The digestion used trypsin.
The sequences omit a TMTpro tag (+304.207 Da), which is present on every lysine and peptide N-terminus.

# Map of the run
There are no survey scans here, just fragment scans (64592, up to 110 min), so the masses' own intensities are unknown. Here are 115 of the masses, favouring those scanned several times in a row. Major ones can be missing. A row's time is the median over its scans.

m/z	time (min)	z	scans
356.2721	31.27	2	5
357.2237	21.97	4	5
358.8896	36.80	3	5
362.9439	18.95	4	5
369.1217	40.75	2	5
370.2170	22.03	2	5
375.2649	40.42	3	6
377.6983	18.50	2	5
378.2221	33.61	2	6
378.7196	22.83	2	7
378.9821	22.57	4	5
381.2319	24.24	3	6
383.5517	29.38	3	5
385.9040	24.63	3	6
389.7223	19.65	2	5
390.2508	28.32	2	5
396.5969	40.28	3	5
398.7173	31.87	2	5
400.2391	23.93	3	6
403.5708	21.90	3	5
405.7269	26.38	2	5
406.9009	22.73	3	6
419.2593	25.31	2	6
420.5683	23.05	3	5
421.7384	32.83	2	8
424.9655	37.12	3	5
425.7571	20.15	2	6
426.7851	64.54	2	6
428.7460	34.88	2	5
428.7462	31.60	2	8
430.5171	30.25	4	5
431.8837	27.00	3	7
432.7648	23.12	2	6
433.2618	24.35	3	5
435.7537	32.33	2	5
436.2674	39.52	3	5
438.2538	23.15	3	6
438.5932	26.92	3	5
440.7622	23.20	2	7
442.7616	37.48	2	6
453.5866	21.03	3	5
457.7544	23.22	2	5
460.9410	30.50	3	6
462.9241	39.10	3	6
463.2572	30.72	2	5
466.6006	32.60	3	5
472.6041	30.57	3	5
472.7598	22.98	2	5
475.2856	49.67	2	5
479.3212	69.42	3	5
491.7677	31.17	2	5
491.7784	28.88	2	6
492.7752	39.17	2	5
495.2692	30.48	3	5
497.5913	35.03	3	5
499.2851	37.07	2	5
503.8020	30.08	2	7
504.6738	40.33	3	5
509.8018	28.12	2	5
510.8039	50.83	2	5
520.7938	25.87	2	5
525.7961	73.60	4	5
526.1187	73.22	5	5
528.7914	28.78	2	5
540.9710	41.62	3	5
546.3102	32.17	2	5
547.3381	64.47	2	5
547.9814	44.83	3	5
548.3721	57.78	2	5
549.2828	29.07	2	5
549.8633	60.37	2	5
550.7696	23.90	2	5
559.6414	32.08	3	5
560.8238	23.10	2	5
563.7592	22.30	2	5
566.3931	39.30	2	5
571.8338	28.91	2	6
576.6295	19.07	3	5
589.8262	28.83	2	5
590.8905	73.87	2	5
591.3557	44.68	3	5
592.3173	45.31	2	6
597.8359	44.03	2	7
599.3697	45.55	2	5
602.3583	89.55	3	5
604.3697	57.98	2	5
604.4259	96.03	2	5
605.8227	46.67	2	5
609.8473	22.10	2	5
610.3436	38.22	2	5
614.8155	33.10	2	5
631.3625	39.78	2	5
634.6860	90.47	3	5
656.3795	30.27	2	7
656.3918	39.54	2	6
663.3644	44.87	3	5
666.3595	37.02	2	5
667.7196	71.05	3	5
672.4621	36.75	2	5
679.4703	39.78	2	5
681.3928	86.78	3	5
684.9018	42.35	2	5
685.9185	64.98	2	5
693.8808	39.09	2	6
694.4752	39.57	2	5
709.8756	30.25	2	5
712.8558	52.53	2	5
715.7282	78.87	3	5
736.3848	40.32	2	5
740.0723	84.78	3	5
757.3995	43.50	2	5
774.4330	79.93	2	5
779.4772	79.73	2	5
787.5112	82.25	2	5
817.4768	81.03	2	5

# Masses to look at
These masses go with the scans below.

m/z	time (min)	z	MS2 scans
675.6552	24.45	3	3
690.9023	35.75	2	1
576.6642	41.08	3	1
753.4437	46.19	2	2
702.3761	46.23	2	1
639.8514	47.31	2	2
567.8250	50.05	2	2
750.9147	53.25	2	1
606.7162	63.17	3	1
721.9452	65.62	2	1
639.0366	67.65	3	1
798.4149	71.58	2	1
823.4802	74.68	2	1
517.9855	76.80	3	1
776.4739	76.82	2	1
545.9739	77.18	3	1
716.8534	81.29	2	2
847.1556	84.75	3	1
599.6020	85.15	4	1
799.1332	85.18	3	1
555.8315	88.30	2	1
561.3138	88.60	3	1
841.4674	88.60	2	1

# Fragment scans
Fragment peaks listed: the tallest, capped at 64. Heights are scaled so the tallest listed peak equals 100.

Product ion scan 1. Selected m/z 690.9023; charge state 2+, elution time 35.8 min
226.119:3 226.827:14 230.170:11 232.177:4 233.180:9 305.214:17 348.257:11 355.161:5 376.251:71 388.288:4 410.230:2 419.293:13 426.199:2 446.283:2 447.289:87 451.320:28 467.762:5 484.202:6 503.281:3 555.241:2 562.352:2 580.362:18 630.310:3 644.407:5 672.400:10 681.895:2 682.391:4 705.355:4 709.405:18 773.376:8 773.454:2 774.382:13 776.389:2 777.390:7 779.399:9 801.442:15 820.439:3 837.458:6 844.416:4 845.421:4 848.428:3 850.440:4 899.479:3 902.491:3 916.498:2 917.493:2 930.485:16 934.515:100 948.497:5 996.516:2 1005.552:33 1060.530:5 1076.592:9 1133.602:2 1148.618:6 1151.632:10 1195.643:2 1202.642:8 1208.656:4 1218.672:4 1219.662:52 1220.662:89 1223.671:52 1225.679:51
Fragment matches: 451.32 y1 +K, 580.36 y2 +E, 709.41 y3 +E, 837.46 y4 +Q, 934.52 y5 +P, 467.76 y5(2+), 1005.55 y6 +A, 503.28 y6(2+), 376.25 b1 +A, 447.29 b2 +A, 672.40 b4 +PQ, 801.44 b5 +E, 930.49 b6 +E, 562.35 y2-H2O, 820.44 y4-NH3, 410.23 y4-H2O(2+), 916.50 y5-H2O, 917.49 y5-NH3, 348.26 a1, 419.29 a2, 644.41 a4, 902.49 a6, 681.90 p-H2O(2+), 682.39 p-NH3(2+), 226.12 internal PQ, 355.16 internal PQE, 426.20 internal APQE, 484.20 internal PQEE, 305.21 whole tag
ID: AAPQEEK (prob. 99%)

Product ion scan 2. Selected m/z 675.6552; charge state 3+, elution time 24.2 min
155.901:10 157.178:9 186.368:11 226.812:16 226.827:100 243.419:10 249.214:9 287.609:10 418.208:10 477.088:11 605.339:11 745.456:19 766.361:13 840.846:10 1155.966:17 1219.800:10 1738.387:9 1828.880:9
Fragment matches: none
ID: no reliable match

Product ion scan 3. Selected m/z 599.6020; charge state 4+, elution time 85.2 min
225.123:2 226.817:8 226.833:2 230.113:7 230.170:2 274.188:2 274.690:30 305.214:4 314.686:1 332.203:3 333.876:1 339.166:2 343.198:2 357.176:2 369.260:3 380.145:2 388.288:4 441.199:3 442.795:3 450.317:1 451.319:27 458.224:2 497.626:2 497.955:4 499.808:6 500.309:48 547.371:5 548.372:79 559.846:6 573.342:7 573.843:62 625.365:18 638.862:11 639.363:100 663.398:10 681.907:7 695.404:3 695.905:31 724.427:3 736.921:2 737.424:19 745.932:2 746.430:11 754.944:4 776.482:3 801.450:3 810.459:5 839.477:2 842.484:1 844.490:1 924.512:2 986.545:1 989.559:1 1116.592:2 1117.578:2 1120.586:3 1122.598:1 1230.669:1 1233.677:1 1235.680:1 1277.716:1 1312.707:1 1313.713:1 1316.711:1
Fragment matches: 451.32 y1 +K, 548.37 y2 +P, 274.69 y2(2+), 663.40 y3 +D, 332.20 y3(2+), 776.48 y4 +L, 559.85 y7(2+) +ITQ, 625.37 y8(2+) +M, 369.26 b1(2+) +K, 442.80 b2(2+) +F, 500.31 b3(2+) +D, 573.84 b4(2+) +F, 1277.72 b5 +M, 639.36 b5(2+), 695.91 b6(2+) +I, 746.43 b7(2+) +T, 810.46 b8(2+) +Q, 924.51 b10(2+) +LD, 737.42 b7-H2O(2+), 801.45 b8-H2O(2+), 230.11 internal TQ, 343.20 internal ITQ, 357.18 internal QLD, 458.22 internal TQLD, 305.21 whole tag
ID: KFDFMITQLDPK (prob. 99%)

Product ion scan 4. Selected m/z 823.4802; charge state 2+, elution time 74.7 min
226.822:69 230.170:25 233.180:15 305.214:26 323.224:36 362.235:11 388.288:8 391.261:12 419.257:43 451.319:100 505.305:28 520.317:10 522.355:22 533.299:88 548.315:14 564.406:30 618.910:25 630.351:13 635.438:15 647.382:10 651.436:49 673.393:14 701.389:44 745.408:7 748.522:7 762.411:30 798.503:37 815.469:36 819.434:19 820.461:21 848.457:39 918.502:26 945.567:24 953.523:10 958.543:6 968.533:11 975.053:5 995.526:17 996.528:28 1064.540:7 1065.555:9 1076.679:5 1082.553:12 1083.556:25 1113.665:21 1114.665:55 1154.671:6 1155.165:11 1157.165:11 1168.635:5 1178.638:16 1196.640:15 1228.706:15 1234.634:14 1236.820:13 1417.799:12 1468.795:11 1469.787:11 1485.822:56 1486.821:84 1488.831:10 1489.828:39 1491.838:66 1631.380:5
Fragment matches: 451.32 y1 +K, 564.41 y2 +I, 651.44 y3 +S, 798.50 y4 +F, 945.57 y5 +F, 1113.67 y7 +PA, 419.26 b1 +N, 533.30 b2 +N, 630.35 b3 +P, 701.39 b4 +A, 848.46 b5 +F, 995.53 b6 +F, 1082.55 b7 +S, 1064.54 b7-H2O, 391.26 a1, 505.31 a2, 673.39 a4, 820.46 a5, 305.21 whole tag
ID: NNPAFFSIK (prob. 99%)

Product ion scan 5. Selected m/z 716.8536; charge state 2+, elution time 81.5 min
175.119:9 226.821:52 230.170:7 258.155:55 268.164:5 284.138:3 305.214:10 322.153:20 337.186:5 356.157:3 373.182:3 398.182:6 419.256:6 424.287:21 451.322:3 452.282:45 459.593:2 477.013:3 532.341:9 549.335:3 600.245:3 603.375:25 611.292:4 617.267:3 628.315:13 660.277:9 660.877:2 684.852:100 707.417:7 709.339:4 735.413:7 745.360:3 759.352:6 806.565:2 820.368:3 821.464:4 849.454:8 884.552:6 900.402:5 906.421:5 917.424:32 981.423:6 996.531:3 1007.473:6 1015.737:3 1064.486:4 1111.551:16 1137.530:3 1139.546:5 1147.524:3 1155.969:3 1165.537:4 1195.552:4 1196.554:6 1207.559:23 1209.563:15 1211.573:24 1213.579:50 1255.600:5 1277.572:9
Fragment matches: 175.12 y1 +R, 322.15 y2 +M[+15.9949], 981.42 y7, 452.28 b1 +F, 549.34 b2 +P, 735.41 b3 +W, 849.45 b4 +N, 996.53 b5 +F, 1111.55 b6 +D, 258.16 y2-CH4SO, 373.18 y3-CH4SO, 820.37 y6-CH4SO, 917.42 y7-CH4SO, 424.29 a1, 707.42 a3, 821.46 a4, 684.85 p-CH4SO(2+), 398.18 internal PWN, 660.28 internal PWNFD, 305.21 whole tag
ID: FPWNFDM[+15.9949]R (prob. 99%)
Probable second peptide in the scan: NLAIPAVSATFMPNNQR (3+), giving 532.34 b2, 603.38 b3, 628.32 y5, 759.35 y6, 884.55 b6, 906.42 y7, 1007.47 y8, 1165.54 y10

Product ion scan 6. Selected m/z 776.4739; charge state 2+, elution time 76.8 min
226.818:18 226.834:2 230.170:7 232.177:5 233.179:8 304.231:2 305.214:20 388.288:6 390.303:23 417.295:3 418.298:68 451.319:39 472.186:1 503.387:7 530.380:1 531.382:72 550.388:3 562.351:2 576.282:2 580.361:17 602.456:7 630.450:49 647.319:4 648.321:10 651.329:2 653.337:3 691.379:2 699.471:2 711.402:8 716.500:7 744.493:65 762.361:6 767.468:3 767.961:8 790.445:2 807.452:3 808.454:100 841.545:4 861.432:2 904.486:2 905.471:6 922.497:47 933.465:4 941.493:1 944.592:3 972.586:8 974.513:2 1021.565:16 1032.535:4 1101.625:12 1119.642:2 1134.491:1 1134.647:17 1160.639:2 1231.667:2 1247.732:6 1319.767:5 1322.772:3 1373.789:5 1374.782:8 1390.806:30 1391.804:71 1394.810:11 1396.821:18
Fragment matches: 451.32 y1 +K, 580.36 y2 +E, 711.40 y3 +M, 808.45 y4 +P, 922.50 y5 +N, 1021.57 y6 +V, 1134.65 y7 +L, 418.30 b1 +L, 531.38 b2 +L, 630.45 b3 +V, 744.49 b4 +N, 841.55 b5 +P, 972.59 b6 +M, 1101.63 b7 +E, 562.35 y2-H2O, 790.45 y4-H2O, 904.49 y5-H2O, 905.47 y5-NH3, 390.30 a1, 503.39 a2, 602.46 a3, 716.50 a4, 944.59 a6, 767.47 p-H2O(2+), 767.96 p-NH3(2+), 472.19 internal NPME, 305.21 whole tag
ID: LLVNPMEK (prob. 99%)

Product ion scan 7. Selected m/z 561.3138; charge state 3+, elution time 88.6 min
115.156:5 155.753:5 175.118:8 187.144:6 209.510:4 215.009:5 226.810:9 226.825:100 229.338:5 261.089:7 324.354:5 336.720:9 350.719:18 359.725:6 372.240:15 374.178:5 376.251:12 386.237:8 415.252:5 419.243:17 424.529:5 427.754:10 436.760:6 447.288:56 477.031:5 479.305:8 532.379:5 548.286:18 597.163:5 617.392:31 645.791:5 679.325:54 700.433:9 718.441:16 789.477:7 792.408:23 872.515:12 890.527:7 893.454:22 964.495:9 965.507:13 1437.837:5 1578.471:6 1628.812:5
Fragment matches: 175.12 y1 +R, 419.24 y3 +LM, 548.29 y4 +E, 679.33 y5 +M, 792.41 y6 +L, 893.45 y7 +T, 964.50 y8 +A, 376.25 b1 +A, 447.29 b2 +A, 617.39 b4 +LG, 718.44 b5 +T, 789.48 b6 +A, 890.53 b7 +T, 700.43 b5-H2O, 872.52 b7-H2O, 532.38 a3, 261.09 internal ME
ID: AALGTATLMELMR (prob. 99%)

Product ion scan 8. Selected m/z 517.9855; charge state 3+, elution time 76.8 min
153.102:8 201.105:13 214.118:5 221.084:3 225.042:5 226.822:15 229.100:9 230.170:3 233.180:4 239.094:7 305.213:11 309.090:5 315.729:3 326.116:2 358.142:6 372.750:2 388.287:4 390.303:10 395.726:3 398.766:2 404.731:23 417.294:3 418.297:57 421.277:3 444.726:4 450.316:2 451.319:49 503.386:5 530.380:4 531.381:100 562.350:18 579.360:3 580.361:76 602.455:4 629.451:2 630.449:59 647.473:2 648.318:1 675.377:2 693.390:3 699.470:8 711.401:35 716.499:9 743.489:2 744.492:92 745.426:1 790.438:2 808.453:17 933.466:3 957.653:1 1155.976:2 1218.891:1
Same neutral mass as scan 6, at another charge and at about the same time. Shared peaks include scan 6's b1, b2, b3, b4, y1, y2, y3 and y4.
Fragment matches: 451.32 y1 +K, 580.36 y2 +E, 711.40 y3 +M, 808.45 y4 +P, 404.73 y4(2+), 418.30 b1 +L, 531.38 b2 +L, 630.45 b3 +V, 744.49 b4 +N, 562.35 y2-H2O, 693.39 y3-H2O, 790.44 y4-H2O, 395.73 y4-H2O(2+), 390.30 a1, 503.39 a2, 602.46 a3, 716.50 a4, 201.11 internal PM-CO, 214.12 internal VN, 229.10 internal PM, 358.14 internal PME, 305.21 whole tag
ID: LLVNPMEK (prob. 99%)

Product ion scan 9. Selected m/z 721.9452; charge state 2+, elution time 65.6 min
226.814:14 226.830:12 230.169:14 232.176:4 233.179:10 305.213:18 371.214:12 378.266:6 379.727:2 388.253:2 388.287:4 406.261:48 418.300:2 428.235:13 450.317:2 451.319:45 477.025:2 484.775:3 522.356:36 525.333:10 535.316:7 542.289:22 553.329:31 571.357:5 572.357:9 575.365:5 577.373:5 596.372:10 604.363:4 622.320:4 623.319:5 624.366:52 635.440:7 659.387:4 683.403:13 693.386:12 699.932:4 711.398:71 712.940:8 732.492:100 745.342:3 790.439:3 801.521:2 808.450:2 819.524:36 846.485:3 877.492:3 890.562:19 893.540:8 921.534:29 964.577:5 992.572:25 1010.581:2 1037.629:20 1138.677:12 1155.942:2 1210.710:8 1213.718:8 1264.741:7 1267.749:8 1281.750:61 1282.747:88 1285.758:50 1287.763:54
Fragment matches: 451.32 y1 +K, 522.36 y2 +A, 635.44 y3 +L, 732.49 y4 +P, 819.52 y5 +S, 890.56 y6 +A, 1037.63 y7 +F, 406.26 b1 +T, 553.33 b2 +F, 624.37 b3 +A, 711.40 b4 +S, 808.45 b5 +P, 921.53 b6 +L, 992.57 b7 +A, 535.32 b2-H2O, 693.39 b4-H2O, 790.44 b5-H2O, 378.27 a1, 525.33 a2, 596.37 a3, 683.40 a4, 893.54 a6, 964.58 a7, 712.94 p-H2O(2+), 305.21 whole tag
ID: TFASPLAK (prob. 99%)

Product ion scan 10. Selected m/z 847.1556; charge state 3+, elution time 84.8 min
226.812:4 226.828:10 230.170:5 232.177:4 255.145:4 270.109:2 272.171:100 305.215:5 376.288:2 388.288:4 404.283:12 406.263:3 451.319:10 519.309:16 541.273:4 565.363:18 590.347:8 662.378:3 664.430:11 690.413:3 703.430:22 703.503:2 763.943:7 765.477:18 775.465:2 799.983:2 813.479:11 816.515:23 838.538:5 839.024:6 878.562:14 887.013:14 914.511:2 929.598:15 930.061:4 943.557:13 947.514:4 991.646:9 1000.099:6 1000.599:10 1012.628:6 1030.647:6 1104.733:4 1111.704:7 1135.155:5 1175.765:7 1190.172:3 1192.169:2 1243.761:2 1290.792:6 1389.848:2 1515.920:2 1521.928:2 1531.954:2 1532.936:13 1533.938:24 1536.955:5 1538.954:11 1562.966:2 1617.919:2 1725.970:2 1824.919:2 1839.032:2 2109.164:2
Fragment matches: 272.17 y2 +PR, 541.27 y5 +PGD, 914.51 y8 +FII, 406.26 b1 +T, 662.38 b4 +QGA, 775.47 b5 +L, 947.51 b7 +GD, 690.41 b8(2+) +K, 763.94 b9(2+) +F, 813.48 b10(2+) +V, 887.01 b11(2+) +F, 943.56 b12(2+) +I, 1000.10 b13(2+) +I, 255.15 y2-NH3, 270.11 internal PGD, 305.22 whole tag, 1000.60 b13(2+)+i
ID: TQGALGDKFVFIIPGDPR (prob. 99%)
Probable second peptide in the scan: VDALLLTVNK (2+), giving 451.32 y1, 519.31 b2, 565.36 y2, 590.35 b3, 664.43 y3, 703.43 b4, 765.48 y4, 816.52 b5, 878.56 y5, 929.60 b6, 991.65 y6, 1030.65 b7, 1104.73 y7, 1175.77 y8, 1243.76 b9, 1290.79 y9

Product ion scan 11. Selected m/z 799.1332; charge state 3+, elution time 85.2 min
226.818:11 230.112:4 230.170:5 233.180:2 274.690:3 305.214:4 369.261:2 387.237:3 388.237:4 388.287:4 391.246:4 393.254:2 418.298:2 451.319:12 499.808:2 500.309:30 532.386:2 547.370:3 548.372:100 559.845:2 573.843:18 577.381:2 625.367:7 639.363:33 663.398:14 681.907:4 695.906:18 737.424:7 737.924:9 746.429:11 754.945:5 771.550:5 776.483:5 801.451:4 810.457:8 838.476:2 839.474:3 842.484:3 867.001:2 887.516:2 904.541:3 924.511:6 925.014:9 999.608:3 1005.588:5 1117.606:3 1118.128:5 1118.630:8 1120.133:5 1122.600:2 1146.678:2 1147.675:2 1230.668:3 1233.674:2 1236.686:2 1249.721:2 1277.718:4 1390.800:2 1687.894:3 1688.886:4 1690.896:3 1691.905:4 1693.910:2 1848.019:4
Same neutral mass as scan 3, in a different charge state and at about the same time. Recurring here: scan 3's b8(2+), b10(2+), y1, y2, y2(2+), y3, y4 and y7(2+).
Fragment matches: 451.32 y1 +K, 548.37 y2 +P, 274.69 y2(2+), 663.40 y3 +D, 776.48 y4 +L, 904.54 y5 +Q, 1005.59 y6 +T, 559.85 y7(2+) +I, 1249.72 y8 +M, 369.26 b1(2+) +K, 999.61 b3 +FD, 500.31 b3(2+), 1146.68 b4 +F, 573.84 b4(2+), 1277.72 b5 +M, 639.36 b5(2+), 1390.80 b6 +I, 695.91 b6(2+), 746.43 b7(2+) +T, 810.46 b8(2+) +Q, 867.00 b9(2+) +L, 1848.02 b10 +D, 924.51 b10(2+), 887.52 y5-NH3, 737.42 b7-H2O(2+), 801.45 b8-H2O(2+), 230.11 internal TQ, 305.21 whole tag, 737.92 b7-H2O(2+)+i, 925.01 b10(2+)+i, 1147.68 b4+i
ID: KFDFMITQLDPK (prob. 99%)

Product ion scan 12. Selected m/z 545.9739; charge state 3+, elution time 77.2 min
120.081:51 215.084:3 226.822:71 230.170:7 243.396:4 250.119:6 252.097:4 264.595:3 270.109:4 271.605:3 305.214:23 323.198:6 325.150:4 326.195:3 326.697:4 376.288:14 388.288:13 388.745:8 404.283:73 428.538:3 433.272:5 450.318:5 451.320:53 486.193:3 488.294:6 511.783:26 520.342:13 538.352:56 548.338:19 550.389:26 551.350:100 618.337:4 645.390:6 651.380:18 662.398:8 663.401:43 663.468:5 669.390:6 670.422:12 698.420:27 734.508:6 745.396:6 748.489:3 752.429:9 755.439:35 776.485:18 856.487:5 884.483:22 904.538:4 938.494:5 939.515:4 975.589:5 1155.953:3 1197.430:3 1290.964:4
Fragment matches: none
ID: unidentified

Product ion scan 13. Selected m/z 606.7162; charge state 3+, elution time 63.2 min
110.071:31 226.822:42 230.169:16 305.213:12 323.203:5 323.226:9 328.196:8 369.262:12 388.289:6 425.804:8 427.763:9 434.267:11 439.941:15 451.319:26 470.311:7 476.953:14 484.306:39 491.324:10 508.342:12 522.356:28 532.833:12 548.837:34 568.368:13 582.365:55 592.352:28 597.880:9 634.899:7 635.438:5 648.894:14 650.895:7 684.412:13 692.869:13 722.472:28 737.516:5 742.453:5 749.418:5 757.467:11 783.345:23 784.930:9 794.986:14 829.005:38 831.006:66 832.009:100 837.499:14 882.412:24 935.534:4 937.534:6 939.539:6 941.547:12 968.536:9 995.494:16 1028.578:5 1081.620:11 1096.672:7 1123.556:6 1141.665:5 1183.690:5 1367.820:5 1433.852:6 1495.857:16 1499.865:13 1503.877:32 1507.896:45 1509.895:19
Fragment matches: 451.32 y1 +K, 522.36 y2 +A, 635.44 y3 +I, 722.47 y4 +S, 837.50 y5 +D, 968.54 y6 +M, 1081.62 y7 +L, 737.52 b1 +K, 369.26 b1(2+), 425.80 b2(2+) +L, 491.32 b3(2+) +M, 1096.67 b4 +D, 548.84 b4(2+), 1183.69 b5 +S, 592.35 b5(2+), 648.89 b6(2+) +I, 1367.82 b7 +A, 684.41 b7(2+), 305.21 whole tag
ID: KLMDSIAK (prob. 99%)

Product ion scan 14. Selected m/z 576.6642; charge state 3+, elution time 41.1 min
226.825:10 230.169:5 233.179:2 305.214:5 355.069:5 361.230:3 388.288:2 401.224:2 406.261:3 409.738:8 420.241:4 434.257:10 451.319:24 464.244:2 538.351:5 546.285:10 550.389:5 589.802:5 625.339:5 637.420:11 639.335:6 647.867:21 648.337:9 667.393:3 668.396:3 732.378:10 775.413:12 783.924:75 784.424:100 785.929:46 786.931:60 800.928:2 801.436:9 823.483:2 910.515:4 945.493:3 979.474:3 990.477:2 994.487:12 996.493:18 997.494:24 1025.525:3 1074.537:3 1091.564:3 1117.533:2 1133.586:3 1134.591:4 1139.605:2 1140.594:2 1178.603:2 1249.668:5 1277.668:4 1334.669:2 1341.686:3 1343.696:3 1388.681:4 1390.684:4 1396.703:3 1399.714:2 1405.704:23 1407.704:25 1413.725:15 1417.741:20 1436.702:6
Fragment matches: 451.32 y1 +K, 550.39 y2 +V, 637.42 y3 +S, 823.48 y5 +GE, 910.52 y6 +S, 647.87 y9(2+) +LRD, 434.26 b1 +E, 409.74 b4(2+) +LRD, 1091.56 b7 +SGE, 546.29 b7(2+), 1178.60 b8 +S, 589.80 b8(2+), 1277.67 b9 +V, 639.34 b9(2+), 801.44 b4-NH3, 401.22 b4-NH3(2+), 945.49 b6-NH3, 1074.54 b7-NH3, 406.26 a1, 1249.67 a9, 305.21 whole tag
ID: ELRDSGESVK (prob. 99%)

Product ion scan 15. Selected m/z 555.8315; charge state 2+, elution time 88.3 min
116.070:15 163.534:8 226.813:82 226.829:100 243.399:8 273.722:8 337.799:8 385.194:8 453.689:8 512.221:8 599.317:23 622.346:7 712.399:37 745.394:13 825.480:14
Fragment matches: 116.07 y1 +P, 599.32 b2 +MY, 712.40 b3 +I, 825.48 b4 +L
ID: MYILVAP (prob. 75%); something else (prob. 25%)

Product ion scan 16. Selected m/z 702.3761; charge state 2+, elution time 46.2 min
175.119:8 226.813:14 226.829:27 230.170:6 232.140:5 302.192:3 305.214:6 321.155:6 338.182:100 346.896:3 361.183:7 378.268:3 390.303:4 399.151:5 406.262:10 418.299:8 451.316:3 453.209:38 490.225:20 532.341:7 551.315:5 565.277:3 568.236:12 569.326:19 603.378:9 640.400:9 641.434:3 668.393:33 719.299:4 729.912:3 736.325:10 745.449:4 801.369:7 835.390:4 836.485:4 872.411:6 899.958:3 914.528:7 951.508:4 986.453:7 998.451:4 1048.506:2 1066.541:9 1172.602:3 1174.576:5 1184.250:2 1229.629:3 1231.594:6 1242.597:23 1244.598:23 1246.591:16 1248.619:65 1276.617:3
Fragment matches: 175.12 y1 +R, 232.14 y2 +G, 361.18 y3 +Q[+0.9840], 490.23 y4 +E, 801.37 y7 +PVD, 872.41 y8 +A, 986.45 y9 +N, 418.30 b1 +L, 532.34 b2 +N, 603.38 b3 +A, 914.53 b6 +PVD, 1172.60 b8 +EQ[+0.9840], 1229.63 b9 +G, 390.30 a1, 305.21 whole tag
ID: LNAPVDEQ[+0.9840]GR (prob. 99%)

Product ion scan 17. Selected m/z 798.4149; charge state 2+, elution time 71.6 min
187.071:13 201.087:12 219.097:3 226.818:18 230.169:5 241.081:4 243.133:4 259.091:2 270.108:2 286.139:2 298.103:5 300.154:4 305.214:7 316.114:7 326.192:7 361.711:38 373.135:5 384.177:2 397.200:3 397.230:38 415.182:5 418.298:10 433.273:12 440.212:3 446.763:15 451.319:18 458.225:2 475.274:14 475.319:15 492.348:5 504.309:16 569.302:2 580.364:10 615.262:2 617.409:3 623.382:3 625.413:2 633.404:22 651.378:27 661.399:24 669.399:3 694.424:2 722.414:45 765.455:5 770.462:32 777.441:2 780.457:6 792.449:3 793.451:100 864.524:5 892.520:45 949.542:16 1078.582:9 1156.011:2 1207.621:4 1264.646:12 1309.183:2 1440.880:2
Fragment matches: 219.10 y2 +EA, 433.27 b1 +Q, 504.31 b2 +A, 651.38 b3 +F, 722.41 b4 +A, 793.45 b5 +A, 892.52 b6 +V, 949.54 b7 +G, 1078.58 b8 +E, 1207.62 b9 +E, 1264.65 b10 +G, 201.09 y2-H2O, 623.38 a3, 694.42 a4, 765.46 a5, 864.52 a6, 187.07 internal GE, 241.08 internal EE-H2O, 243.13 internal LE, 259.09 internal EE, 286.14 internal VGE, 298.10 internal GEE-H2O, 300.15 internal EGL, 316.11 internal GEE, 373.14 internal GEEG, 415.18 internal VGEE, 305.21 whole tag
ID: QAFAAVGEEGLEA (prob. 99%)

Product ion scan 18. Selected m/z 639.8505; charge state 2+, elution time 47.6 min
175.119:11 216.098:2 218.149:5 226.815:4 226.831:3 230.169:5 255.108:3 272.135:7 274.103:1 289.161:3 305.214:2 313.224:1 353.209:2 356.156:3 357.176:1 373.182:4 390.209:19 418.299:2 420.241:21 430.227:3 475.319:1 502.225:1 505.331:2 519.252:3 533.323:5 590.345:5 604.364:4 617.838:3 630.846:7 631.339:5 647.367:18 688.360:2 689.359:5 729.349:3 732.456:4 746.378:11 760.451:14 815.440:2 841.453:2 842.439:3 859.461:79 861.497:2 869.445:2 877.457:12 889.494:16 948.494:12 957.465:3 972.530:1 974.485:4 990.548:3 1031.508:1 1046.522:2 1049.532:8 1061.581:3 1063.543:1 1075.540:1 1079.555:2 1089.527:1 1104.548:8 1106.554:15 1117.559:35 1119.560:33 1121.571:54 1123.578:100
Fragment matches: 175.12 y1 +R, 289.16 y2 +N, 390.21 y3 +T, 519.25 y4 +E, 689.36 y6 +GL, 746.38 y7 +G, 859.46 y8 +I, 420.24 b1 +D, 533.32 b2 +I, 590.35 b3 +G, 647.37 b4 +G, 760.45 b5 +L, 889.49 b6 +E, 990.55 b7 +T, 272.14 y2-NH3, 373.18 y3-NH3, 502.23 y4-NH3, 729.35 y7-NH3, 841.45 y8-H2O, 842.44 y8-NH3, 972.53 b7-H2O, 505.33 a2, 732.46 a5, 861.50 a6, 630.85 p-H2O(2+), 631.34 p-NH3(2+), 216.10 internal TN, 357.18 internal GGLE, 305.21 whole tag
ID: DIGGLETNR (prob. 99%)

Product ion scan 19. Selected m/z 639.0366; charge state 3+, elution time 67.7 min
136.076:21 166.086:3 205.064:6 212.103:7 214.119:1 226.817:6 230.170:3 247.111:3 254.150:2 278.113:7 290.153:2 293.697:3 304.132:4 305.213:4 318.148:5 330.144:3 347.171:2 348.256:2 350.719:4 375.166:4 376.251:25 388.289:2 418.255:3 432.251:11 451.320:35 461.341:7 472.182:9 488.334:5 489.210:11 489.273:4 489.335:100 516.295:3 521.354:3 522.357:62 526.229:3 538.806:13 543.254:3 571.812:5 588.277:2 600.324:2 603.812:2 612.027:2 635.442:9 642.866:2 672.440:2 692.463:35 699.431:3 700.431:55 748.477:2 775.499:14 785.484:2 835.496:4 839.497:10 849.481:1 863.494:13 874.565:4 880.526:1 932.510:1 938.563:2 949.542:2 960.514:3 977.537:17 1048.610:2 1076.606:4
Fragment matches: 451.32 y1 +K, 522.36 y2 +A, 635.44 y3 +L, 692.46 y4 +G, 839.50 y5 +M[+15.9949], 938.56 y6 +V, 376.25 b1 +A, 489.34 b2 +I, 700.43 b4 +PN, 863.49 b5 +Y, 977.54 b6 +N, 1076.61 b7 +V, 775.50 y5-CH4SO, 874.57 y6-CH4SO, 960.51 b6-NH3, 348.26 a1, 461.34 a2, 672.44 a4, 835.50 a5, 949.54 a6, 1048.61 a7, 205.06 internal M[+15.9949]G, 212.10 internal PN, 214.12 internal NV, 247.11 internal VM[+15.9949], 278.11 internal NY, 304.13 internal VM[+15.9949]G, 318.15 internal M[+15.9949]GL, 375.17 internal PNY, 489.21 internal PNYN, 588.28 internal PNYNV, 136.08 Imm-Y, 305.21 whole tag
ID: AIPNYNVM[+15.9949]GLAK (prob. 99%)

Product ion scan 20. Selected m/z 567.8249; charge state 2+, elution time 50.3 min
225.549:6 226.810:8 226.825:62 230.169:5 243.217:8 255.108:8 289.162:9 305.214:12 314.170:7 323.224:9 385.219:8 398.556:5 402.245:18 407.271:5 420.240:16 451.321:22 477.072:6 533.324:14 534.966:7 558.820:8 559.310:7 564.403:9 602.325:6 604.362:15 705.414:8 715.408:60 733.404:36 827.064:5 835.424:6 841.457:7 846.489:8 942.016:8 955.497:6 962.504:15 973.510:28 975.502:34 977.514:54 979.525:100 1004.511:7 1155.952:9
Fragment matches: 289.16 y2 +NR, 402.25 y3 +L, 602.33 y5 +AE, 715.41 y6 +L, 420.24 b1 +D, 533.32 b2 +L, 604.36 b3 +A, 733.40 b4 +E, 846.49 b5 +L, 385.22 y3-NH3, 705.41 a4, 558.82 p-H2O(2+), 559.31 p-NH3(2+), 314.17 internal LAE, 305.21 whole tag
ID: DLAELNR (prob. 98%)

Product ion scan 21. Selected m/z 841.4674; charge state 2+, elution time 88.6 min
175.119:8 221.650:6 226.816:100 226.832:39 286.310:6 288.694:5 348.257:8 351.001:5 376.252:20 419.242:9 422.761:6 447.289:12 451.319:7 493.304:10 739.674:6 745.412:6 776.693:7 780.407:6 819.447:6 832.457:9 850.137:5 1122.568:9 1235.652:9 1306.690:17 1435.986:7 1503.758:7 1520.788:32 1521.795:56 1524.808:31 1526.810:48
Same neutral mass as scan 7, in a different charge state and at about the same time. Recurring here: scan 7's b1, b2, y1 and y3.
Fragment matches: 175.12 y1 +R, 419.24 y3 +LM, 1122.57 y10, 1235.65 y11 +L, 1306.69 y12 +A, 376.25 b1 +A, 447.29 b2 +A, 348.26 a1, 832.46 p-H2O(2+)
ID: AALGTATLMELMR (prob. 90%)

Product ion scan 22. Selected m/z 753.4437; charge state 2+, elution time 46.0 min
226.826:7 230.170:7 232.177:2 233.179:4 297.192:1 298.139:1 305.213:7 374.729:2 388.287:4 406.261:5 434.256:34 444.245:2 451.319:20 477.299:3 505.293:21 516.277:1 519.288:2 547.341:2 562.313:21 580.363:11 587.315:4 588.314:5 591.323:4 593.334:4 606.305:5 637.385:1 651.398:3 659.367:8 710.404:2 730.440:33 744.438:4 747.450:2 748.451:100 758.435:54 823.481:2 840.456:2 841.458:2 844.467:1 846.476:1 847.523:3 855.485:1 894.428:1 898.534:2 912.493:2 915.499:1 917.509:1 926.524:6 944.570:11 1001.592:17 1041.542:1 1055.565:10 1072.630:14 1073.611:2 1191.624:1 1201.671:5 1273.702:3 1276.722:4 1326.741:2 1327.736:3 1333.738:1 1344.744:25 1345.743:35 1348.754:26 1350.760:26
Fragment matches: 451.32 y1 +K, 580.36 y2 +E, 651.40 y3 +A, 748.45 y4 +P, 374.73 y4(2+), 847.52 y5 +V, 944.57 y6 +P, 1001.59 y7 +G, 1072.63 y8 +A, 434.26 b1 +E, 505.29 b2 +A, 562.31 b3 +G, 659.37 b4 +P, 758.44 b5 +V, 855.49 b6 +P, 926.52 b7 +A, 1055.57 b8 +E, 730.44 y4-H2O, 406.26 a1, 477.30 a2, 898.53 a7, 744.44 p-H2O(2+), 298.14 internal PAE, 305.21 whole tag
ID: EAGPVPAEK (prob. 99%)

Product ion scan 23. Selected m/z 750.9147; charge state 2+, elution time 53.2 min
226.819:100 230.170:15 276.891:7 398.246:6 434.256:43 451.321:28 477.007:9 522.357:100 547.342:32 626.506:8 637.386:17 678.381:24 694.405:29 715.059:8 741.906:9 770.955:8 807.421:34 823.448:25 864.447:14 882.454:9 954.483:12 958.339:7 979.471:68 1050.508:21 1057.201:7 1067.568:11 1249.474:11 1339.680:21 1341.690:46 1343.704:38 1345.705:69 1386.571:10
Fragment matches: 451.32 y1 +K, 522.36 y2 +A, 637.39 y3 +N[+0.9840], 694.41 y4 +G, 823.45 y5 +E, 954.48 y6 +M, 1067.57 y7 +L, 434.26 b1 +E, 547.34 b2 +L, 678.38 b3 +M, 807.42 b4 +E, 864.45 b5 +G, 979.47 b6 +N[+0.9840], 1050.51 b7 +A, 741.91 p-H2O(2+)
ID: ELMEGN[+0.9840]AK (prob. 99%)

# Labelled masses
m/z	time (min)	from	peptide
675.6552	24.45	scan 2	not assigned
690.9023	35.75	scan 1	AAPQEEK
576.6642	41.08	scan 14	ELRDSGESVK
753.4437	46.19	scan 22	EAGPVPAEK
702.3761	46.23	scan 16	LNAPVDEQ[+0.9840]GR
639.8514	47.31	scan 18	DIGGLETNR
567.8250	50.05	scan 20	DLAELNR
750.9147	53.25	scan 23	ELMEGN[+0.9840]AK
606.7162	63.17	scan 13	KLMDSIAK
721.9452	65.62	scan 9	TFASPLAK
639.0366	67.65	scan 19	AIPNYNVM[+15.9949]GLAK
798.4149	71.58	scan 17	QAFAAVGEEGLEA
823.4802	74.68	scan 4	NNPAFFSIK
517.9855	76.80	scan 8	LLVNPMEK
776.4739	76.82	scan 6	LLVNPMEK
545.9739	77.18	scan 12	not assigned
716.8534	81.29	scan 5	FPWNFDM[+15.9949]R
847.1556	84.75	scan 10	TQGALGDKFVFIIPGDPR
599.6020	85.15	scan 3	KFDFMITQLDPK
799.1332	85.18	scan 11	KFDFMITQLDPK
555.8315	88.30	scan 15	MYILVAP (uncertain)
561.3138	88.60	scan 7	AALGTATLMELMR
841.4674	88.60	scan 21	AALGTATLMELMR